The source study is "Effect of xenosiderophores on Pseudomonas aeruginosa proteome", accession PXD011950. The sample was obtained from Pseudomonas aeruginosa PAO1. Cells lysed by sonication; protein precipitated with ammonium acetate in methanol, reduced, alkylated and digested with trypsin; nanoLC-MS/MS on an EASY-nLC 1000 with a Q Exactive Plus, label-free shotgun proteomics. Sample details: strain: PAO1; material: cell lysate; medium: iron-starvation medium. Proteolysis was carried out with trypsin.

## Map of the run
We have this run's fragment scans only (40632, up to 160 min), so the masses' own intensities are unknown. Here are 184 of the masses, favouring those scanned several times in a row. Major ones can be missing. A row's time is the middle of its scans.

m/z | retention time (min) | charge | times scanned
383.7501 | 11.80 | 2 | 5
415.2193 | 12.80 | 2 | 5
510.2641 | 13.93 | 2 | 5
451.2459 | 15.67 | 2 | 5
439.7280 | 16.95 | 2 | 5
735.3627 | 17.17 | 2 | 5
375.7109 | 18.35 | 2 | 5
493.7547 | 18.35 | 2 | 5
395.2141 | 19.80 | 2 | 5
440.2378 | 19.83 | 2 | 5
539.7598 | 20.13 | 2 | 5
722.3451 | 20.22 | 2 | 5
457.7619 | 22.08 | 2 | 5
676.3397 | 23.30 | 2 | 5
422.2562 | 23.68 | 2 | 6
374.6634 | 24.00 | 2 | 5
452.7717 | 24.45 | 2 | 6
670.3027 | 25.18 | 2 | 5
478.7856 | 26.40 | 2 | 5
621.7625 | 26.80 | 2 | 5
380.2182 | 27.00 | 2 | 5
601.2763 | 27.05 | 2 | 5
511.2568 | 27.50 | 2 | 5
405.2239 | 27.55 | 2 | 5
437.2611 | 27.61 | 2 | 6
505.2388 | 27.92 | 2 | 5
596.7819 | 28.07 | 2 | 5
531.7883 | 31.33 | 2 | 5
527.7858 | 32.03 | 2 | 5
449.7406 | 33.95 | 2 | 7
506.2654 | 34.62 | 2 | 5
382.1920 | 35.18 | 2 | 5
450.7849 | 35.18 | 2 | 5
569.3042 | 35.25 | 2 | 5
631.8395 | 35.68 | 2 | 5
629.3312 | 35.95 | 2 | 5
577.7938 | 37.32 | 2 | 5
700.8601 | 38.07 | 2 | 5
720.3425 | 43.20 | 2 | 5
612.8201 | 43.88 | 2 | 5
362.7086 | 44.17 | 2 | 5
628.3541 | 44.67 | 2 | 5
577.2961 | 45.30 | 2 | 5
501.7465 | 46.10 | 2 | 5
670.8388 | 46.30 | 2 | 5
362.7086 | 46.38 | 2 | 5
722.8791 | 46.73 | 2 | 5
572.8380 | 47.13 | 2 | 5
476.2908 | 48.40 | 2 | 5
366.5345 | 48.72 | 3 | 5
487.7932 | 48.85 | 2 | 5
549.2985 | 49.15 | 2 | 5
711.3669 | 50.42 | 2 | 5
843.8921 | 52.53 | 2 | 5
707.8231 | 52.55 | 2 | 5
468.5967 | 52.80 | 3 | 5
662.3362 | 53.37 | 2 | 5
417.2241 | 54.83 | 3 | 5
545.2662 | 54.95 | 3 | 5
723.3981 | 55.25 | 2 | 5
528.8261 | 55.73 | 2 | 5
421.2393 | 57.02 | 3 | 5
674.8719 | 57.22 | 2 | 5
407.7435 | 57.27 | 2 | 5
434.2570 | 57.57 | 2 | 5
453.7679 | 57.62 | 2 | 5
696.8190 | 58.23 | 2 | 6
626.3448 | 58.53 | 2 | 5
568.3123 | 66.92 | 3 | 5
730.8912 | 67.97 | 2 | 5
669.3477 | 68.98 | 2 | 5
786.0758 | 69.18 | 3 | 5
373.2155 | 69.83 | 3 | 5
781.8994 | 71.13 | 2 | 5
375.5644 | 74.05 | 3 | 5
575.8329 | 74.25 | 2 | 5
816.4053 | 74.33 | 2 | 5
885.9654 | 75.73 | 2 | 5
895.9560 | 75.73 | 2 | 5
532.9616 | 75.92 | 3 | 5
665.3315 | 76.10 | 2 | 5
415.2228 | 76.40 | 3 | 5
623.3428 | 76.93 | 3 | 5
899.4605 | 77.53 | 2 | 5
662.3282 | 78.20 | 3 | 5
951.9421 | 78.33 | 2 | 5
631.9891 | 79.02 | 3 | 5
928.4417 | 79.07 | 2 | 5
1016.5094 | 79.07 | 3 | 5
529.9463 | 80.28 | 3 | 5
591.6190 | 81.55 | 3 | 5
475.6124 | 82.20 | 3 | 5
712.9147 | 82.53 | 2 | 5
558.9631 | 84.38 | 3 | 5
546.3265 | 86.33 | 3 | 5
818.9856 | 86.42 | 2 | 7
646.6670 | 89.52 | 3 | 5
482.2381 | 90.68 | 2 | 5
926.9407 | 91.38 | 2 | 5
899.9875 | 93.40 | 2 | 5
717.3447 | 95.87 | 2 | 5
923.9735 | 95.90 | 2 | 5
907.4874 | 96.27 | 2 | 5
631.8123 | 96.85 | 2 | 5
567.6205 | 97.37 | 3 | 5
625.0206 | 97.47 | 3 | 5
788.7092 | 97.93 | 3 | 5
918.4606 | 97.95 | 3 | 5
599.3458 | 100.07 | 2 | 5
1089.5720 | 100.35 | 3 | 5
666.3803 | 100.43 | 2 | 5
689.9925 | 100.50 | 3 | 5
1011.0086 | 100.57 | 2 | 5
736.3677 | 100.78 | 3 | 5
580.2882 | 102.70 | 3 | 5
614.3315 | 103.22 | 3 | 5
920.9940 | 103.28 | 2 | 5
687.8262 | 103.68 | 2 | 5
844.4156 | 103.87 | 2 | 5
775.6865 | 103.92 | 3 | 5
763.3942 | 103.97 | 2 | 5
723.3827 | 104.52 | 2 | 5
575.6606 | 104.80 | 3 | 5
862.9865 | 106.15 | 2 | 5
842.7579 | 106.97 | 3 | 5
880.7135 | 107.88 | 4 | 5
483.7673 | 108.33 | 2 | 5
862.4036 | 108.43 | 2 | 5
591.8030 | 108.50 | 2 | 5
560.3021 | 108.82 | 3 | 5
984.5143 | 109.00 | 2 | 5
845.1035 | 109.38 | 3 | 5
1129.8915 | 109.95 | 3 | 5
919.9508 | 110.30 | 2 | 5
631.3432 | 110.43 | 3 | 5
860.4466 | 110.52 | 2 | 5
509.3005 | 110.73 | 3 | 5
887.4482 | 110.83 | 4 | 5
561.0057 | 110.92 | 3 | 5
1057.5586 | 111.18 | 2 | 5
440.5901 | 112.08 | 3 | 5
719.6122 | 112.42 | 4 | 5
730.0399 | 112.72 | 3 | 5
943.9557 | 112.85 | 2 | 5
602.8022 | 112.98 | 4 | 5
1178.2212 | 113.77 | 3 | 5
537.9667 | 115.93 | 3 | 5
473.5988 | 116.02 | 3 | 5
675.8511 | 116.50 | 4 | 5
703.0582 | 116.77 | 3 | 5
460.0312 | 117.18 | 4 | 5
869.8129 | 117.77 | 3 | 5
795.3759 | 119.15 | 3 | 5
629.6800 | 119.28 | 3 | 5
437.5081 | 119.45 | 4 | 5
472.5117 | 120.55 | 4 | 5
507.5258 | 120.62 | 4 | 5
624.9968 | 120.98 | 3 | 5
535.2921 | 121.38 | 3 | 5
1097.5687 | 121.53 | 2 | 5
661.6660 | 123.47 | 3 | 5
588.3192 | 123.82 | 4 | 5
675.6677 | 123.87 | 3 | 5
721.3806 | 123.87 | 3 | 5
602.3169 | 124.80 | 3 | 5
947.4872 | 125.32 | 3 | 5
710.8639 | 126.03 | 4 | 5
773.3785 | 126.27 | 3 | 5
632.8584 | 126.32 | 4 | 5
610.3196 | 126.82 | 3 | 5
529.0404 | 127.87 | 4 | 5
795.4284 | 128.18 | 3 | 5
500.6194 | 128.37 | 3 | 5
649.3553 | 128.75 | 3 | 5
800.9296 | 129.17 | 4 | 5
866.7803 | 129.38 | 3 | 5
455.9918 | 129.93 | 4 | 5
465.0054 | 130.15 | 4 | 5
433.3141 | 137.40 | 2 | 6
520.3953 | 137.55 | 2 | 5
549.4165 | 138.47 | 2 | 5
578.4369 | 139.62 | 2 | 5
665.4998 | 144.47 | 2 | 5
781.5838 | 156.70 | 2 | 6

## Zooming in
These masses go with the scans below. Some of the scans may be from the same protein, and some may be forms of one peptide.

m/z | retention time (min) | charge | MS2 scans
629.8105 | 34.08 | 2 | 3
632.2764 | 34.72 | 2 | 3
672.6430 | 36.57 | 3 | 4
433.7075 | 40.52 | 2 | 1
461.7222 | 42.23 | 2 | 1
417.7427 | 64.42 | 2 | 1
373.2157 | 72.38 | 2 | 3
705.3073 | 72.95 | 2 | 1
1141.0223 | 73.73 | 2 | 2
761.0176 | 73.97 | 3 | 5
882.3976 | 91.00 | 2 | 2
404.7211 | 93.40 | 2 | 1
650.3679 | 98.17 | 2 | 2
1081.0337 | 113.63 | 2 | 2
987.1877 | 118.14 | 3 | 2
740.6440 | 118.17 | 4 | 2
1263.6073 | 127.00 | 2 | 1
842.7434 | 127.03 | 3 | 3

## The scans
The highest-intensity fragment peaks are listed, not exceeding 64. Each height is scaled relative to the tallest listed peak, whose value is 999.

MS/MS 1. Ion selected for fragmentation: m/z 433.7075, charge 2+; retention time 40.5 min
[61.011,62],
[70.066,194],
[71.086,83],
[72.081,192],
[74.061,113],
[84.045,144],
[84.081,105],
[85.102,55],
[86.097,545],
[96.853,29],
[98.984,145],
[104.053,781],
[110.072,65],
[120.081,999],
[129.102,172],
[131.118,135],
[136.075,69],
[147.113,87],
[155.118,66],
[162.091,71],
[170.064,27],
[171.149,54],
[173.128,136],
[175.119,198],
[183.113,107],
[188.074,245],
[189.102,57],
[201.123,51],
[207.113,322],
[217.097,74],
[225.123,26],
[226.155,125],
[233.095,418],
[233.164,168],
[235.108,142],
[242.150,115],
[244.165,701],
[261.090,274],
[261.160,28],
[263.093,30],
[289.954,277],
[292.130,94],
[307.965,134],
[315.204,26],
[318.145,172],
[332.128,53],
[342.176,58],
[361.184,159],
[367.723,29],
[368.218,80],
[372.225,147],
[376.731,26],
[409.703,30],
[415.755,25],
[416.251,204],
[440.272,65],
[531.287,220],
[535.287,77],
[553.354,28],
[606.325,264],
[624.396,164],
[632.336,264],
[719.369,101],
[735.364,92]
Annotation:
- y1, 147.11
- y2, 244.17
- y3, 315.20
- y4, 372.23
- y5, 535.29
- y6, 606.33
- y7, 735.36
- b2, 261.09
- b3, 332.13
- y1-H2O, 129.10
- y2-H2O, 226.16
- a2, 233.10
- internal AYG, 292.13
- Imm-P, 70.07
- Imm-E-H2O, 84.05
- Imm-K-NH3, 84.08
- Imm-M, 104.05
- Imm-Y, 136.08
Suggested sequence: MEAYGAPK
Assignment confidence: 0.99
Other possibilities: nothing close
Protein: Probable proton/glutamate-aspartate symporter (gltP, Q9HT91)
Further peaks fit a co-eluting peptide: FSTVAGER, 2+, precursor 433.72. Ions: y1 175.12, b2 235.11, y3 361.18, y5 531.29, y6 632.34, y7 719.37

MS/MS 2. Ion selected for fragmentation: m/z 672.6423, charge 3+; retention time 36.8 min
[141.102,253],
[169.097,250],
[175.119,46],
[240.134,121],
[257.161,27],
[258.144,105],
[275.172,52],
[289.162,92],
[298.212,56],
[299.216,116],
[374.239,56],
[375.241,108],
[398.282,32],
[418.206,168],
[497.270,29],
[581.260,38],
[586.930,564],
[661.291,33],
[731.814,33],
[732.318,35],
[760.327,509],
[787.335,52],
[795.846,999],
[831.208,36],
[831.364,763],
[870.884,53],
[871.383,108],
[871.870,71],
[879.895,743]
Annotation:
- y1, 175.12
- y2, 289.16
- y3, 418.21
- y5, 661.29
- y12^2+, 731.81
- y13^2+, 760.33
- y14^2+, 795.85
- y15^2+, 831.36
- y16^2+, 879.90
- y16^3+, 586.93
- b3, 258.14
- b6, 497.27
- y14-NH3^2+, 787.34
- y16-H2O^2+, 870.88
- y16-NH3^2+, 871.38
- b3-H2O, 240.13
- internal PA-CO, 141.10
- internal PA, 169.10
- y12^2+ isotope, 732.32
Suggested sequence: SGLPAAGSSNNQRDQDENR
Assignment confidence: 0.99
Other possibilities: nothing close
Protein: Anaerobically-induced outer membrane porin OprE (oprE, G3XDA5)

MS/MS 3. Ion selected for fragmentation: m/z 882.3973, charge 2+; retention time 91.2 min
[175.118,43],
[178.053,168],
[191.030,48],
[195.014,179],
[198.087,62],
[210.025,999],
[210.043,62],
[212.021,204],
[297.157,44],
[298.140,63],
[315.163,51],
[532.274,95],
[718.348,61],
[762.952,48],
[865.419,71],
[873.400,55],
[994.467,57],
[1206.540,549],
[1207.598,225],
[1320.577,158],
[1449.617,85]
Annotation:
- y5, 532.27
- y6, 718.35
- y7, 865.42
- y8, 994.47
- y10, 1206.54
- y11, 1320.58
- y12, 1449.62
- b3, 315.16
- b2-H2O, 198.09
- b3-H2O, 297.16
- b3-NH3, 298.14
- parent-H2O^2+, 873.40
Suggested sequence: QSVENPDEFWGEQAK
Assignment confidence: 0.99
Other possibilities: nothing close
Protein: Acetyl-coenzyme A synthetase 2 (acsA2, Q9HV66)

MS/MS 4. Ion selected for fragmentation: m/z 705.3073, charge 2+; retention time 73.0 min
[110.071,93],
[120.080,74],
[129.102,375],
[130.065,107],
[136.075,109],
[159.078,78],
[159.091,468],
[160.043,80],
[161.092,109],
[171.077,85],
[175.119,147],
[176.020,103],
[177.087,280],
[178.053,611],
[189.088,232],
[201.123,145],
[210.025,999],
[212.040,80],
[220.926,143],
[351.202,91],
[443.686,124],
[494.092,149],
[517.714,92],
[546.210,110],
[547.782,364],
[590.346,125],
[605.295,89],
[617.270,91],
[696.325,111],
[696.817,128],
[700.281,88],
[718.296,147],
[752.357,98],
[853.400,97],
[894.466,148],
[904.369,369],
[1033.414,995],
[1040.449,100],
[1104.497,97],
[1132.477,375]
Annotation:
- y2, 177.09
- b4, 546.21
- b6, 718.30
- b7, 904.37
- b8, 1033.41
- b9, 1132.48
- b10^2+, 617.27
- y2-H2O, 159.08
- b6-H2O, 700.28
- b7-H2O^2+, 443.69
- Imm-W, 159.09
Suggested sequence: NRC[+57.0215]DATWEVTSA
Assignment confidence: 0.99
Other possibilities: nothing close
Protein: diguanylate cyclase (PA4332, Q9HW69)

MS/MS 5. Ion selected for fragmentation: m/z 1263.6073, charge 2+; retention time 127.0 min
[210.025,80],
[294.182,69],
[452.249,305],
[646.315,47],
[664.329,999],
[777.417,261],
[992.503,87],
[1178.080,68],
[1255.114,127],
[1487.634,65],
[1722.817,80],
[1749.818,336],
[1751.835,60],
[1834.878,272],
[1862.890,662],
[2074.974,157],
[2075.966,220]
Annotation:
- y2, 294.18
- y4, 452.25
- y6, 664.33
- y7, 777.42
- b15, 1749.82
- b16, 1862.89
- b18, 2074.97
- y6-H2O, 646.32
- parent-NH3^2+, 1255.11
- b18 isotope, 2075.97
Suggested sequence: GDQSEWERDISLAYVIPDGTFK
Assignment confidence: 0.60
Other possibilities: other 0.40
Protein: Anaerobically-induced outer membrane porin OprE (oprE, G3XDA5), if the peptide is right

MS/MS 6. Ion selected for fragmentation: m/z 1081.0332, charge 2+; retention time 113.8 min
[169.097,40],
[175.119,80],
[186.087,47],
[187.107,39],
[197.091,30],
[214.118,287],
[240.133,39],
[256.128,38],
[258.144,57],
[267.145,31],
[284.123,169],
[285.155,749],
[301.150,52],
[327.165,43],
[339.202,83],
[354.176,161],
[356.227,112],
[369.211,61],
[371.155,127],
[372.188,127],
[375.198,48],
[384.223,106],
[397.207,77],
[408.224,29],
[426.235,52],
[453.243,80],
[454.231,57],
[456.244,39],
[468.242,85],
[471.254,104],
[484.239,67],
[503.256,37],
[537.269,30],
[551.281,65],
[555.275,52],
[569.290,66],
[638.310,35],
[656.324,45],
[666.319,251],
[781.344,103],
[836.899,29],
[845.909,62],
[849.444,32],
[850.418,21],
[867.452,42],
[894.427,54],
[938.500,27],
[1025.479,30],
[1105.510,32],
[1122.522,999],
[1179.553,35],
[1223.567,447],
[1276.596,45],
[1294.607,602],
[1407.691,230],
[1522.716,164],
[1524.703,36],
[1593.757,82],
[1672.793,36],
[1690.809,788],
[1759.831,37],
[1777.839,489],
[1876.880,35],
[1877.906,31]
Annotation:
- y1, 175.12
- y3, 375.20
- y4, 503.26
- y5, 666.32
- y6, 781.34
- y7, 894.43
- y8, 1025.48
- y9, 1122.52
- y10, 1223.57
- y11, 1294.61
- y12, 1407.69
- y13, 1522.72
- y14, 1593.76
- y15, 1690.81
- y15^2+, 845.91
- y16, 1777.84
- b2, 214.12
- b3, 285.16
- b4, 384.22
- b5, 471.25
- b9, 867.45
- b10, 938.50
- y11-H2O, 1276.60
- y15-H2O, 1672.79
- y15-H2O^2+, 836.90
- y16-H2O, 1759.83
- b2-NH3, 197.09
- b3-H2O, 267.15
- b5-H2O, 453.24
- b5-NH3, 454.23
- b6-NH3, 551.28
- b9-H2O, 849.44
- a4, 356.23
- internal PA, 169.10
- internal NA, 186.09
- internal VS, 187.11
- internal AVS-H2O, 240.13
- internal SPA, 256.13
- internal AVS, 258.14
- internal PAD, 284.12
- internal SPAD, 371.16
- internal NAVS, 372.19
- internal PADI, 397.21
- internal PADIA, 468.24
- internal PADIAT, 569.29
Suggested sequence: VNAVSPADIATPMLDYQAER
Assignment confidence: 0.99
Other possibilities: nothing close
Protein: Probable short-chain dehydrogenase (PA5521, Q9HT52)

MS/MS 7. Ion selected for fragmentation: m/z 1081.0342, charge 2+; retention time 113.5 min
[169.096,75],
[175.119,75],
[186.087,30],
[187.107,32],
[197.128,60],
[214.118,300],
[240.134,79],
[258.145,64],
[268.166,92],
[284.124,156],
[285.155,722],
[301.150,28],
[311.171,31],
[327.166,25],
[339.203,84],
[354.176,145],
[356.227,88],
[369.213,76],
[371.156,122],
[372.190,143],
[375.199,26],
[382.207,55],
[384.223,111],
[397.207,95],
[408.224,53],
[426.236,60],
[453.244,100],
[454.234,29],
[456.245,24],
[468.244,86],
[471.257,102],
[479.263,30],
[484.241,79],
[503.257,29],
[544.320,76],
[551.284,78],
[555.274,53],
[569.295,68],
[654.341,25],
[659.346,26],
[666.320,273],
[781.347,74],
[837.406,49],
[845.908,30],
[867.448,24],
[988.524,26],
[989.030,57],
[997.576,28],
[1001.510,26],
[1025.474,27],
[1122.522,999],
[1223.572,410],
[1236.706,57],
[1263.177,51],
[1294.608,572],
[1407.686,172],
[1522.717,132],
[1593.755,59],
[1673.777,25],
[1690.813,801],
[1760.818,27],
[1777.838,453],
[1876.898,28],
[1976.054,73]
The same precursor as scan 6 and at about the same time. Shared peaks include scan 6's y10, y11, y12, y13, y14, y15, y15^2+ and y16.
Annotation:
- y1, 175.12
- y3, 375.20
- y4, 503.26
- y5, 666.32
- y6, 781.35
- y8, 1025.47
- y9, 1122.52
- y10, 1223.57
- y11, 1294.61
- y12, 1407.69
- y13, 1522.72
- y14, 1593.76
- y15, 1690.81
- y15^2+, 845.91
- y16, 1777.84
- y17, 1876.90
- b2, 214.12
- b3, 285.16
- b4, 384.22
- b5, 471.26
- b9, 867.45
- y15-NH3, 1673.78
- y16-NH3, 1760.82
- b5-H2O, 453.24
- b5-NH3, 454.23
- b6-NH3, 551.28
- a4, 356.23
- internal PA, 169.10
- internal NA, 186.09
- internal VS, 187.11
- internal AVS-H2O, 240.13
- internal AVS, 258.15
- internal PAD, 284.12
- internal SPAD, 371.16
- internal NAVS, 372.19
- internal PADI, 397.21
- internal PADIA, 468.24
- internal PADIAT, 569.30
Suggested sequence: VNAVSPADIATPMLDYQAER
Assignment confidence: 0.99
Other possibilities: nothing close
Protein: Probable short-chain dehydrogenase (PA5521, Q9HT52)

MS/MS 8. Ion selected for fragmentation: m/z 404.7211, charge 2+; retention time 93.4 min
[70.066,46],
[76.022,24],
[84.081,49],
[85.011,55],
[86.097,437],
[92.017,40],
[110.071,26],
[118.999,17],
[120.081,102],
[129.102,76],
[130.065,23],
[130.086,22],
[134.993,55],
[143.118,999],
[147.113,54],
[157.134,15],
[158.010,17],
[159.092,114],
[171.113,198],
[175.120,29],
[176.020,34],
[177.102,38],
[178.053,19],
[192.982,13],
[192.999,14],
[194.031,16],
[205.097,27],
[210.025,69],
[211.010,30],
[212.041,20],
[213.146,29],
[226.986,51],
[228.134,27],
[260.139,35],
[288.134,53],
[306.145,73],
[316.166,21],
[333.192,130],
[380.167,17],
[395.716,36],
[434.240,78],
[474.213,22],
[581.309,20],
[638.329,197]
Annotation:
- y1, 147.11
- y2, 333.19
- y3, 434.24
- y4, 581.31
- y5, 638.33
- b2, 171.11
- b3, 228.13
- y1-H2O, 129.10
- y1-NH3, 130.09
- y2-NH3, 316.17
- a2, 143.12
- parent-H2O^2+, 395.72
- internal GF-CO, 177.10
- internal GF, 205.10
- internal TW-CO, 260.14
- internal TW, 288.13
- internal GFT, 306.15
- Imm-K-NH3, 84.08
- Imm-L/I, 86.10
- Imm-F, 120.08
- Imm-W, 159.09
Suggested sequence: GLGFTWK
Assignment confidence: 0.99
Other possibilities: nothing close
Protein: Anaerobically-induced outer membrane porin OprE (oprE, G3XDA5)

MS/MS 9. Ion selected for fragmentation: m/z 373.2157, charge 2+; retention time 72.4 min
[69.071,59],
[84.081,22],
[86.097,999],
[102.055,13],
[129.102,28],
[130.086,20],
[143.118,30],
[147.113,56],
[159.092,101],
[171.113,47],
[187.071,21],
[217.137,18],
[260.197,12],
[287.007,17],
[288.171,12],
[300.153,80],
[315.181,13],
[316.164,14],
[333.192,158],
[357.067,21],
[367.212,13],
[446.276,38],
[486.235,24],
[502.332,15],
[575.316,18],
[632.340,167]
Annotation:
- y3, 333.19
- y4, 446.28
- y5, 575.32
- y6, 632.34
- b2, 171.11
- b3, 300.15
- y3-H2O, 315.18
- y3-NH3, 316.16
- a2, 143.12
- internal GE, 187.07
- Imm-L/I, 86.10
- Imm-E, 102.06
Suggested sequence: IGELSAR
Assignment confidence: 0.30
Other possibilities: LGELSAR 0.30; other 0.40
Protein: Rhamnolipids biosynthesis 3-oxoacyl-[acyl-carrier-protein] reductase (rhlG, Q9RPT1), if the peptide is right

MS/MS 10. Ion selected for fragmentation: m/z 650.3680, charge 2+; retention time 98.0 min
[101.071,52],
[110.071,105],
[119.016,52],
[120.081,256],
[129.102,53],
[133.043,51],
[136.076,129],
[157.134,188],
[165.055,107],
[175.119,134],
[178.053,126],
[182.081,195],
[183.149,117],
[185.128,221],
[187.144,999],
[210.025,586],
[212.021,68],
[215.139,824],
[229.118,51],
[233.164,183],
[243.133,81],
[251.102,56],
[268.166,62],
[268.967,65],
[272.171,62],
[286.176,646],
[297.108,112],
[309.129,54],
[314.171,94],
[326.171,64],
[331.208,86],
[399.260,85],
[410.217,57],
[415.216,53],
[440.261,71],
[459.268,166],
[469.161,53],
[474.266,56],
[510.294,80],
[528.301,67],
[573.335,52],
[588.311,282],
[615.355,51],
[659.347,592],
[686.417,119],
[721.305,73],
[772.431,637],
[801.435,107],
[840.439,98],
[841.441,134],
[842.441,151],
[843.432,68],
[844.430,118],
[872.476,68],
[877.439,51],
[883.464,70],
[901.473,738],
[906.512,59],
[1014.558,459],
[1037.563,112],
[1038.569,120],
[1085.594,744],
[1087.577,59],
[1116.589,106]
Annotation:
- y1, 175.12
- y3, 331.21
- y4, 459.27
- y5, 588.31
- y6, 659.35
- y7, 772.43
- y8, 901.47
- y9, 1014.56
- y10, 1085.59
- b2, 215.14
- b3, 286.18
- b4, 399.26
- b5, 528.30
- y8-H2O, 883.46
- b3-H2O, 268.17
- b5-H2O, 510.29
- a2, 187.14
- internal LA-CO, 157.13
- internal LA, 185.13
- internal LE, 243.13
- internal ALE, 314.17
- Imm-Q, 101.07
Suggested sequence: TLALELAEQGVR
Assignment confidence: 0.99
Other possibilities: nothing close
Protein: Probable short-chain dehydrogenase (PA5521, Q9HT52)

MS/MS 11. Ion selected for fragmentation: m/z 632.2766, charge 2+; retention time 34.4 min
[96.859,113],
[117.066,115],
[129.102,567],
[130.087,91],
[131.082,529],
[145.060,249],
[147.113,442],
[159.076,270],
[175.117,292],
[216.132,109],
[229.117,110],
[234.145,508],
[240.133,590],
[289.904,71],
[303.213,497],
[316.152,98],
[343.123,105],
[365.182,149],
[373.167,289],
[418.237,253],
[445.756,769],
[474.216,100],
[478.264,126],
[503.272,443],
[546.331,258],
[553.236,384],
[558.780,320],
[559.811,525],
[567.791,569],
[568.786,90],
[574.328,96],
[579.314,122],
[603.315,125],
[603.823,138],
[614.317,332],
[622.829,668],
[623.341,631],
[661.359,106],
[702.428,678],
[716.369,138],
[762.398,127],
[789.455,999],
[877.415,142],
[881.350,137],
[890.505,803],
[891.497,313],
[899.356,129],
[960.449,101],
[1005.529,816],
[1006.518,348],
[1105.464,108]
Annotation:
- y1, 147.11
- y2, 234.15
- y3, 365.18
- y4, 478.26
- y5, 579.31
- y6, 716.37
- y9, 1105.46
- y9^2+, 553.24
- b2, 159.08
- b6^2+, 343.12
- b8, 899.36
- y1-H2O, 129.10
- y1-NH3, 130.09
- y2-H2O, 216.13
- b8-H2O, 881.35
- a2, 131.08
Suggested sequence: SADNC[+57.0215]HTLMSK
Assignment confidence: 0.99
Other possibilities: nothing close
Protein: Probable short-chain dehydrogenase (PA5521, Q9HT52)
Further peaks fit a co-eluting peptide: GSLDTSGVKDRK, 2+, precursor 631.84. Ions: b2 145.06, y2 303.21, b4 373.17, y3 418.24, b5 474.22, y4 546.33, y7 789.46, b10 960.45, y9 1005.53

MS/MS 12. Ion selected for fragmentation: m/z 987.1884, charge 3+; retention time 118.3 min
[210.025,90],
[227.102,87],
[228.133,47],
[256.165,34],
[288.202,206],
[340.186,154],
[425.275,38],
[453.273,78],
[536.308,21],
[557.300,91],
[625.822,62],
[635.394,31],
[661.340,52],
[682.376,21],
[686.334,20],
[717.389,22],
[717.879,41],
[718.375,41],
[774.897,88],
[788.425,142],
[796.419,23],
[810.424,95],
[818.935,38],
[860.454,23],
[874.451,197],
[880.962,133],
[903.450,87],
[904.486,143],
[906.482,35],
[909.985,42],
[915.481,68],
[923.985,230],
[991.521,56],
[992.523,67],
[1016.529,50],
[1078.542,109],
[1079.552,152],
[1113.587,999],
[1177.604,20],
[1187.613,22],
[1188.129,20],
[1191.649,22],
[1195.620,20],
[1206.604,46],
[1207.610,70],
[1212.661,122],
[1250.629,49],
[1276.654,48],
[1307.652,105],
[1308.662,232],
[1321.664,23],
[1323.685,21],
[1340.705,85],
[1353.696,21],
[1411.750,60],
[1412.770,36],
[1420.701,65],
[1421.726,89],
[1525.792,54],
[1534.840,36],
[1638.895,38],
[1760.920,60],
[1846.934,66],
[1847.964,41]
Annotation:
- y2, 288.20
- y7, 717.39
- y8, 788.43
- y9, 903.45
- y10, 1016.53
- y12, 1212.66
- y13, 1340.71
- y14, 1411.75
- y15, 1525.79
- y16, 1638.90
- b3, 256.17
- b7, 686.33
- b11, 1113.59
- b11^2+, 557.30
- b12, 1250.63
- b12^2+, 625.82
- b13, 1321.66
- b13^2+, 661.34
- b14^2+, 717.88
- b15^2+, 774.90
- b16^2+, 810.42
- b17^2+, 874.45
- b18, 1846.93
- b18^2+, 923.99
- y12-NH3, 1195.62
- y13-NH3, 1323.69
- b8-H2O, 796.42
- b18-NH3^2+, 915.48
- internal LN, 228.13
- b14^2+ isotope, 718.38
Suggested sequence: IAATDVDKEGLHALNAQVPLDASGVADLR
Assignment confidence: 0.99
Other possibilities: nothing close
Protein: Probable short-chain dehydrogenase (PA5521, Q9HT52)
Further peaks fit a co-eluting peptide: IVPELITQSSPGDLFVTR, 2+, precursor 986.54. Ions: y8 904.49, y9 991.52, y11 1206.60, y12 1307.65

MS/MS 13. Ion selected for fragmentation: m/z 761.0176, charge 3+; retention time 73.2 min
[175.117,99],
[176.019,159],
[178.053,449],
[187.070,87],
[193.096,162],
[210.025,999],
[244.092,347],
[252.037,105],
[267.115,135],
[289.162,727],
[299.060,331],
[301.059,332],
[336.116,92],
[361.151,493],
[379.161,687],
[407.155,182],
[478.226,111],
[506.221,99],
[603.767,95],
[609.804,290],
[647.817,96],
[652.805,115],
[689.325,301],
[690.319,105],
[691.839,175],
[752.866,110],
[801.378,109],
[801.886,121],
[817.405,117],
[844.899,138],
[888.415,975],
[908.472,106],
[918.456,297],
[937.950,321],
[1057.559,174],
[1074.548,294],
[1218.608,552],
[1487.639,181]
Annotation:
- y1, 175.12
- y2, 289.16
- y6, 689.33
- y7, 817.41
- y8, 918.46
- y10, 1074.55
- y12, 1218.61
- y12^2+, 609.80
- y15^2+, 801.38
- y16^2+, 844.90
- y17^2+, 888.42
- y18^2+, 937.95
- b2, 187.07
- b3, 244.09
- b4, 407.16
- b5, 506.22
- a4, 379.16
- a5, 478.23
- internal DGY, 336.12
- y15^2+ isotope, 801.89
Suggested sequence: ADGYVSSGYYGSGVTKGEVDNR
Assignment confidence: 0.99
Other possibilities: nothing close
Protein: Anaerobically-induced outer membrane porin OprE (oprE, G3XDA5)

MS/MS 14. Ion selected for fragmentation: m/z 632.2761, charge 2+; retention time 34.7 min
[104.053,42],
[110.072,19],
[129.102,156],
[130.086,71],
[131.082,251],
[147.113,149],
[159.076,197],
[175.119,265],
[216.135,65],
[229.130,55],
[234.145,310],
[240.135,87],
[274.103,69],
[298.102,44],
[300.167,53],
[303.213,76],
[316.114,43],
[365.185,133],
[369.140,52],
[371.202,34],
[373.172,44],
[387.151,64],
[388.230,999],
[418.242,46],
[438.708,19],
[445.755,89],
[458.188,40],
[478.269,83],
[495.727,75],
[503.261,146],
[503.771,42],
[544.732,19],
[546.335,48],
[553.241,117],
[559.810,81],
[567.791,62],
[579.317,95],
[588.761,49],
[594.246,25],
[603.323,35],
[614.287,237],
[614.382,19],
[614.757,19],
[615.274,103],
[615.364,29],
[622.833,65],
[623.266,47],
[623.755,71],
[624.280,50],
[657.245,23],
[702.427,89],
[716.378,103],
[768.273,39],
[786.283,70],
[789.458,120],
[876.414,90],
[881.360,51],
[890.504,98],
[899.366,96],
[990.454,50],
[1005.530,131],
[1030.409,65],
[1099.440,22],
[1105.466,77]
Same precursor as scan 11 and at about the same time. The peaks in common include that scan's b8, y1, y2, y3, y4, y5, y6 and y9^2+.
Annotation:
- y1, 147.11
- y2, 234.15
- y3, 365.19
- y4, 478.27
- y5, 579.32
- y6, 716.38
- y7, 876.41
- y7^2+, 438.71
- y8, 990.45
- y8^2+, 495.73
- y9^2+, 553.24
- y10^2+, 588.76
- b2, 159.08
- b3, 274.10
- b7, 786.28
- b8, 899.37
- b9, 1030.41
- y1-H2O, 129.10
- y1-NH3, 130.09
- y2-H2O, 216.14
- y9-NH3^2+, 544.73
- b7-H2O, 768.27
- b8-H2O, 881.36
- a2, 131.08
- parent-H2O^2+, 623.27
- Imm-M, 104.05
- Imm-H, 110.07
Suggested sequence: SADNC[+57.0215]HTLMSK
Assignment confidence: 0.99
Other possibilities: nothing close
Protein: Probable short-chain dehydrogenase (PA5521, Q9HT52)
Further peaks fit a co-eluting peptide: GSLDTSGVKDRK, 2+, precursor 631.84. Ions: y2 303.21, b4 373.17, y3 418.24, y4 546.34, y6 702.43, y7 789.46, y8 890.50, y9 1005.53

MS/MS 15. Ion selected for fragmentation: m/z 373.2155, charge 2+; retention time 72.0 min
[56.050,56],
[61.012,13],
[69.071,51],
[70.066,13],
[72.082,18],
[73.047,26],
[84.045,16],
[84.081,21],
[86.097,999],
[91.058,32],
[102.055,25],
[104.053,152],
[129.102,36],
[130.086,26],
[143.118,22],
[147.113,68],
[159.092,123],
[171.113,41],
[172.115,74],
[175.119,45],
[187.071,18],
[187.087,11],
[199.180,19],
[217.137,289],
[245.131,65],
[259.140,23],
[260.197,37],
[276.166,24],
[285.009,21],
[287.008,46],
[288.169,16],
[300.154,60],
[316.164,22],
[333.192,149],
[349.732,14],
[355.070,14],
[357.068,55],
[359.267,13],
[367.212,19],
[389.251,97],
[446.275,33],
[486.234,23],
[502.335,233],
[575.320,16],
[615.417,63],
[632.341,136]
Annotation:
- y1, 175.12
- y3, 333.19
- y4, 446.28
- y5, 575.32
- y6, 632.34
- b2, 171.11
- b3, 300.15
- y3-NH3, 316.16
- a2, 143.12
- internal GE, 187.07
- Imm-E-H2O, 84.05
- Imm-L/I, 86.10
- Imm-E, 102.06
Suggested sequence: IGELSAR
Assignment confidence: 0.30
Other possibilities: LGELSAR 0.30; LGGELTR 0.15; other 0.25
Protein: Rhamnolipids biosynthesis 3-oxoacyl-[acyl-carrier-protein] reductase (rhlG, Q9RPT1), if the peptide is right

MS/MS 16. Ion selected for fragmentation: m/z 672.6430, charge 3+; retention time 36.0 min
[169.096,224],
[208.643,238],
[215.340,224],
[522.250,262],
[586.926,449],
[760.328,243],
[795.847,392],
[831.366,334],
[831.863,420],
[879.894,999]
The same precursor as scan 2. The peaks in common include scan 2's y13^2+, y14^2+, y15^2+, y16^2+ and y16^3+.
Annotation:
- y13^2+, 760.33
- y14^2+, 795.85
- y15^2+, 831.37
- y16^2+, 879.89
- y16^3+, 586.93
- internal PA, 169.10
- y15^2+ isotope, 831.86
Suggested sequence: SGLPAAGSSNNQRDQDENR
Assignment confidence: 0.60
Other possibilities: other 0.40
Protein: Anaerobically-induced outer membrane porin OprE (oprE, G3XDA5), if the peptide is right

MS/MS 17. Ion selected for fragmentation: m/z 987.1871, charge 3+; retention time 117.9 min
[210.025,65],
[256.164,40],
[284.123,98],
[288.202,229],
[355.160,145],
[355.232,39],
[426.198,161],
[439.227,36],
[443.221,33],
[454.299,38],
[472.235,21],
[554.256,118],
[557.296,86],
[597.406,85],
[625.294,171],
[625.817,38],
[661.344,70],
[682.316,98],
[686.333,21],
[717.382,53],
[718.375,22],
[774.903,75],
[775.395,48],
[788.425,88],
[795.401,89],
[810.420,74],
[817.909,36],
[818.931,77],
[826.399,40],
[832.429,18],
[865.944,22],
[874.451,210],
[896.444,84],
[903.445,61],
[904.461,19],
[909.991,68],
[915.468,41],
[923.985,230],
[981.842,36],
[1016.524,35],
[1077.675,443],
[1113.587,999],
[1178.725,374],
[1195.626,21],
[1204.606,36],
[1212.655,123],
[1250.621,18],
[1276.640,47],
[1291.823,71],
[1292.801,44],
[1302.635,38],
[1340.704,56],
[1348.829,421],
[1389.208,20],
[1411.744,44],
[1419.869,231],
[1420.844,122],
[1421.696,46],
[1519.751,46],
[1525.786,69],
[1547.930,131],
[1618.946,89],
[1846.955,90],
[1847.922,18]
Same precursor as scan 12 and at about the same time. Recurring here: scan 12's y7, y8, y9, y10, y12, y13, y14 and y15.
Annotation:
- y2, 288.20
- y7, 717.38
- y8, 788.43
- y9, 903.45
- y10, 1016.52
- y12, 1212.66
- y13, 1340.70
- y14, 1411.74
- y15, 1525.79
- b3, 256.16
- b5, 472.24
- b7, 686.33
- b11, 1113.59
- b11^2+, 557.30
- b12, 1250.62
- b12^2+, 625.82
- b13^2+, 661.34
- b15^2+, 774.90
- b16^2+, 810.42
- b17^2+, 874.45
- b18, 1846.96
- b18^2+, 923.99
- y9-H2O^2+, 443.22
- y12-NH3, 1195.63
- b17-NH3^2+, 865.94
- b18-NH3^2+, 915.47
Suggested sequence: IAATDVDKEGLHALNAQVPLDASGVADLR
Assignment confidence: 0.99
Other possibilities: nothing close
Protein: Probable short-chain dehydrogenase (PA5521, Q9HT52)
Further peaks fit a co-eluting peptide: DPAAAQAGITPAAQLPVLLR, 2+, precursor 987.06. Ions: b3 284.12, b4 355.16, b5 426.20, b6 554.26, y5 597.41, b7 625.29, b8 682.32, b9 795.40, b10 896.44, y10 1077.68, y11 1178.73, y13 1348.83, y14 1419.87, y16 1618.95

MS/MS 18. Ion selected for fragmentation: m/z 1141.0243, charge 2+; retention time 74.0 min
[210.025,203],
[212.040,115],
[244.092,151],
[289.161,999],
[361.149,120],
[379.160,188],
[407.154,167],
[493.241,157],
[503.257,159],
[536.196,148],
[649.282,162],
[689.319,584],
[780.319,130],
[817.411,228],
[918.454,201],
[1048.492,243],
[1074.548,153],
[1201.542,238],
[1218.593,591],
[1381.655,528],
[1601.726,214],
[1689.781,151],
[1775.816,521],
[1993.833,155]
The same neutral mass as scan 13, in a different charge state. Shared peaks include scan 13's b3, b4, y2, y6, y7, y8, y10 and y12.
Annotation:
- y2, 289.16
- y4, 503.26
- y6, 689.32
- y7, 817.41
- y8, 918.45
- y10, 1074.55
- y12, 1218.59
- y13, 1381.66
- y15, 1601.73
- y17, 1775.82
- b3, 244.09
- b4, 407.15
- a4, 379.16
Suggested sequence: ADGYVSSGYYGSGVTKGEVDNR
Assignment confidence: 0.99
Other possibilities: nothing close
Protein: Anaerobically-induced outer membrane porin OprE (oprE, G3XDA5)

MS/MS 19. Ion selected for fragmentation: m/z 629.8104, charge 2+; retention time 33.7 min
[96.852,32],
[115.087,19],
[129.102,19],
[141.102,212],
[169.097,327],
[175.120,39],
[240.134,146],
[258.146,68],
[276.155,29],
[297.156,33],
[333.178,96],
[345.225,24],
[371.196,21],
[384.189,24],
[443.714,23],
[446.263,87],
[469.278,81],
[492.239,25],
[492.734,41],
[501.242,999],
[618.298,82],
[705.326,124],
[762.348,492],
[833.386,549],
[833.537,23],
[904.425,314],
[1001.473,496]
Against scan 2, this peptide measures about 757.30 Da lighter. Shared peaks include that scan's b3 and y1. Moved by the same mass, divided by the ion's charge: scan 2's y16^2+ to 501.24 (y10^2+ here).
Annotation:
- y1, 175.12
- y5, 618.30
- y6, 705.33
- y7, 762.35
- y8, 833.39
- y9, 904.43
- y10, 1001.47
- y10^2+, 501.24
- b3, 258.15
- y9-H2O^2+, 443.71
- y10-H2O^2+, 492.24
- y10-NH3^2+, 492.73
- b3-H2O, 240.13
- internal PA-CO, 141.10
- internal PA, 169.10
- internal PAAG, 297.16
- internal PAAGS, 384.19
Suggested sequence: SGLPAAGSSNNQR
Assignment confidence: 0.99
Other possibilities: nothing close
Protein: Anaerobically-induced outer membrane porin OprE (oprE, G3XDA5)

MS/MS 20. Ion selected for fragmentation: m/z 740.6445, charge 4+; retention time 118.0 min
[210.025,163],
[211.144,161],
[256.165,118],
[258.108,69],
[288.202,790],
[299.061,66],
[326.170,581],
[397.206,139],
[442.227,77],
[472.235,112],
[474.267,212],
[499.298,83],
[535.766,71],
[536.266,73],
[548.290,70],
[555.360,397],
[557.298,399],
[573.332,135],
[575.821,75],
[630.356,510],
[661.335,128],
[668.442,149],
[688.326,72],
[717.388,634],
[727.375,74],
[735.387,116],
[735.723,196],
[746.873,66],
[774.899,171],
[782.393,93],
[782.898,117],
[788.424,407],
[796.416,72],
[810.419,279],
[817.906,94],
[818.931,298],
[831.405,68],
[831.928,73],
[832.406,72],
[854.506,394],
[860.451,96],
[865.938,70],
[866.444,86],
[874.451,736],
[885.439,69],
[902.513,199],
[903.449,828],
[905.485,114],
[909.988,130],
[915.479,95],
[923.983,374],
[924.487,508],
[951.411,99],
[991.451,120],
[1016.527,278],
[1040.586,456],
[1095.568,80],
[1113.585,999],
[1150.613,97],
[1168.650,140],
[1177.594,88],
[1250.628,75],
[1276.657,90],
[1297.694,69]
The same neutral mass as scan 12, at another charge and at about the same time. Recurring here: scan 12's b16^2+, b17^2+, b18^2+, y2, y7, y8, y9 and y10.
Annotation:
- y2, 288.20
- y4, 474.27
- y5, 573.33
- y6, 630.36
- y7, 717.39
- y8, 788.42
- y9, 903.45
- y10, 1016.53
- b3, 256.17
- b5, 472.24
- b11, 1113.59
- b11^2+, 557.30
- b12, 1250.63
- b13^2+, 661.34
- b15^2+, 774.90
- b16^2+, 810.42
- b17^2+, 874.45
- b18^2+, 923.98
- b24^3+, 796.42
- y9-H2O, 885.44
- b11-H2O, 1095.57
- b11-H2O^2+, 548.29
- b17-NH3^2+, 865.94
- b18-NH3^2+, 915.48
- internal PL, 211.14
- internal PLD, 326.17
- internal PLDA, 397.21
- b17-NH3^2+ isotope, 866.44
- b18^2+ isotope, 924.49
Suggested sequence: IAATDVDKEGLHALNAQVPLDASGVADLR
Assignment confidence: 0.99
Other possibilities: nothing close
Protein: Probable short-chain dehydrogenase (PA5521, Q9HT52)

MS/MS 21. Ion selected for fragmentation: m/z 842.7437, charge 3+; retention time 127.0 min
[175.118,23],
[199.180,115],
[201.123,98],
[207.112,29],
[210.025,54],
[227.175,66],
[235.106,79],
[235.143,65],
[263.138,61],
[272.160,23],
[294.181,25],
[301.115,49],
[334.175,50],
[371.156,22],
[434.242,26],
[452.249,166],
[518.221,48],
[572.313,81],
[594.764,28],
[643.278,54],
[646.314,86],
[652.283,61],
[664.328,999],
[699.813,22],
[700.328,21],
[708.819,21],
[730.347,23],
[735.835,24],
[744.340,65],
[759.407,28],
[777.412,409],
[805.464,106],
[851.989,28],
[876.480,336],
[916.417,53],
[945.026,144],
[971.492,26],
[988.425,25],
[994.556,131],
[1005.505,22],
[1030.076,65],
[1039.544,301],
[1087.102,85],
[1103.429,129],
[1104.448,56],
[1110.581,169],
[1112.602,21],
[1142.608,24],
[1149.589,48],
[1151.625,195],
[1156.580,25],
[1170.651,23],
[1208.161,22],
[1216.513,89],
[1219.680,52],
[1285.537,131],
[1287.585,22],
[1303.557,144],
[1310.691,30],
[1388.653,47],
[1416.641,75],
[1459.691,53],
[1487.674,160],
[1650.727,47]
Annotation:
- y2, 294.18
- y4, 452.25
- y6, 664.33
- y7, 777.41
- y8, 876.48
- y9, 1039.54
- y10, 1110.58
- y12, 1310.69
- y17^2+, 1005.51
- b3, 301.12
- b8, 988.43
- b9, 1103.43
- b10, 1216.51
- b11, 1303.56
- b11^2+, 652.28
- b12, 1416.64
- b12^2+, 708.82
- b13, 1487.67
- b13^2+, 744.34
- b14, 1650.73
- y4-H2O, 434.24
- y6-H2O, 646.31
- y7-H2O, 759.41
- b11-H2O, 1285.54
- b11-H2O^2+, 643.28
- b12-H2O^2+, 699.81
- b13-NH3^2+, 735.84
- internal IS, 201.12
- internal AY-CO, 207.11
- internal AY, 235.11
- internal YV-CO, 235.14
- internal YV, 263.14
- internal SLA, 272.16
- internal AYV, 334.18
- internal PDGT, 371.16
- internal PDGTF, 518.22
Suggested sequence: GDQSEWERDISLAYVIPDGTFK
Assignment confidence: 0.99
Other possibilities: nothing close
Protein: Anaerobically-induced outer membrane porin OprE (oprE, G3XDA5)

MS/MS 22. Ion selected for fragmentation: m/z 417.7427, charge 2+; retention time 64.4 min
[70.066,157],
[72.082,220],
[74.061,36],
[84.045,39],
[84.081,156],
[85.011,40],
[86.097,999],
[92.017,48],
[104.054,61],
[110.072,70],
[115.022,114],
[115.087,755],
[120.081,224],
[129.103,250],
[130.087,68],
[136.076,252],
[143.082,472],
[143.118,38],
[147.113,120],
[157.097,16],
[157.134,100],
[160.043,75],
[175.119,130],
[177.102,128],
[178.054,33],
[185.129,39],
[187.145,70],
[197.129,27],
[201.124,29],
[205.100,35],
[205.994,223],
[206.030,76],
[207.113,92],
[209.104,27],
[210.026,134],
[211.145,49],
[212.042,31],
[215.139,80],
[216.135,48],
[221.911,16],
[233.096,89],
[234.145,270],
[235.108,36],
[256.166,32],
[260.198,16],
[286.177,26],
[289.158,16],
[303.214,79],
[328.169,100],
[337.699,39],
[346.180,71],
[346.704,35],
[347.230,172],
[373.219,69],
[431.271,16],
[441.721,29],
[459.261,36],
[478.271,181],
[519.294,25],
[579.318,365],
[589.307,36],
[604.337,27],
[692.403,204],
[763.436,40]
Annotation:
- y1, 147.11
- y2, 234.15
- y3, 347.23
- y4, 478.27
- y5, 579.32
- y6, 692.40
- y6^2+, 346.70
- y7, 763.44
- b2, 143.08
- b3, 256.17
- y1-H2O, 129.10
- y1-NH3, 130.09
- y2-H2O, 216.14
- y6-H2O^2+, 337.70
- y7-H2O^2+, 373.22
- a2, 115.09
- internal AL-CO, 157.13
- internal AL, 185.13
- internal LT-CO, 187.15
- internal LT-H2O, 197.13
- internal LS, 201.12
- internal TM-CO, 205.10
- internal LT, 215.14
- internal TM, 233.10
- internal ALT, 286.18
- internal LTM-H2O, 328.17
- internal LTM, 346.18
- internal LTML, 459.26
- Imm-T, 74.06
- Imm-K-NH3, 84.08
- Imm-L/I, 86.10
- Imm-M, 104.05
Suggested sequence: AALTMLSK
Assignment confidence: 0.99
Other possibilities: nothing close
Protein: Probable short-chain dehydrogenase (PA5521, Q9HT52)

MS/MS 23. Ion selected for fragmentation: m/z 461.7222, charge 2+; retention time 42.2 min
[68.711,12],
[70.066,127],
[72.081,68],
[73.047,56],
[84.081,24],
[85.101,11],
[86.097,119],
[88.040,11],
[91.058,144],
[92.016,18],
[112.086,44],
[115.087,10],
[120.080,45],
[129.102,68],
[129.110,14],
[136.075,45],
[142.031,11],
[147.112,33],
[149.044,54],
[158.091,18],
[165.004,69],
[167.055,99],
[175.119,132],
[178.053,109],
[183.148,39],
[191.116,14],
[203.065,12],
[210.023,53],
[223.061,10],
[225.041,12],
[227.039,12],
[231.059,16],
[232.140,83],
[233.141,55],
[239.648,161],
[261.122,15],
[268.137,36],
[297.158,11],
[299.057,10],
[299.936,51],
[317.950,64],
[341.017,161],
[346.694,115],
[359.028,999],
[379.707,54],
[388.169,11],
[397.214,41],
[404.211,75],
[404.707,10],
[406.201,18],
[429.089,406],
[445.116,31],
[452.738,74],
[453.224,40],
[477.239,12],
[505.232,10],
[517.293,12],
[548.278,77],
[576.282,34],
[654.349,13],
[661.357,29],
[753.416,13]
Annotation:
- y1, 175.12
- y2, 232.14
- y4, 406.20
- y1-NH3, 158.09
- Imm-K-NH3, 84.08
- Imm-R-NH3, 112.09
Suggested sequence: KEMQSSGR
Assignment confidence: 0.25
Other possibilities: other 0.75
Protein: Twitching mobility protein (pilT_6, A0A9P1W0G2), if the peptide is right

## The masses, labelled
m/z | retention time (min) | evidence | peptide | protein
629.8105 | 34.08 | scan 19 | SGLPAAGSSNNQR | oprE
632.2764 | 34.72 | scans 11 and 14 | SADNC[+57.0215]HTLMSK | Probable short-chain dehydrogenase (Q9HT52)
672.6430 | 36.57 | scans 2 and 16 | SGLPAAGSSNNQRDQDENR | oprE
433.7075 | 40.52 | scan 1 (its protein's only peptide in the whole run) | MEAYGAPK | gltP (rests on one peptide)
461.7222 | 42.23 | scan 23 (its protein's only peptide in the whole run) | KEMQSSGR (only a guess) | Twitching mobility protein (A0A9P1W0G2), if the peptide is right (rests on one peptide)
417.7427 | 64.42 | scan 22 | AALTMLSK | Probable short-chain dehydrogenase (Q9HT52)
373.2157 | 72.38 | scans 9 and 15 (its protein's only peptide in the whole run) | IGELSAR (only a guess) | rhlG, if the peptide is right (rests on one peptide)
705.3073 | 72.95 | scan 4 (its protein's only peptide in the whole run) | NRC[+57.0215]DATWEVTSA | diguanylate cyclase (Q9HW69) (rests on one peptide)
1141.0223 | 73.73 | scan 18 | ADGYVSSGYYGSGVTKGEVDNR | oprE
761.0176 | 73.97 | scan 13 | ADGYVSSGYYGSGVTKGEVDNR | oprE
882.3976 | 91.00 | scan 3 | QSVENPDEFWGEQAK | acsA2
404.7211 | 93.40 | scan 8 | GLGFTWK | oprE
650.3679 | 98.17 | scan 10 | TLALELAEQGVR | Probable short-chain dehydrogenase (Q9HT52)
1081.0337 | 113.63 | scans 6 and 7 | VNAVSPADIATPMLDYQAER | Probable short-chain dehydrogenase (Q9HT52)
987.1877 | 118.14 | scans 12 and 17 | IAATDVDKEGLHALNAQVPLDASGVADLR | Probable short-chain dehydrogenase (Q9HT52)
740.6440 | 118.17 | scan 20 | IAATDVDKEGLHALNAQVPLDASGVADLR | Probable short-chain dehydrogenase (Q9HT52)
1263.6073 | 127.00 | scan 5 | GDQSEWERDISLAYVIPDGTFK (uncertain) | oprE, if the peptide is right
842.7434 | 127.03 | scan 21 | GDQSEWERDISLAYVIPDGTFK | oprE

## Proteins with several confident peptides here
- Scans 2, 8, 13, 18, 19 and 21: 5 peptides of Anaerobically-induced outer membrane porin OprE (oprE, G3XDA5). These scans cover residues 284-305, 398-426 and 432-450 of its 460 residues. Scans 5 and 16 may belong here too.
- Scans 6, 7, 10, 11, 12, 14, 17, 20 and 22: 5 peptides of Probable short-chain dehydrogenase (PA5521, Q9HT52). These scans cover residues 30-69 and 152-191 of its 252 residues.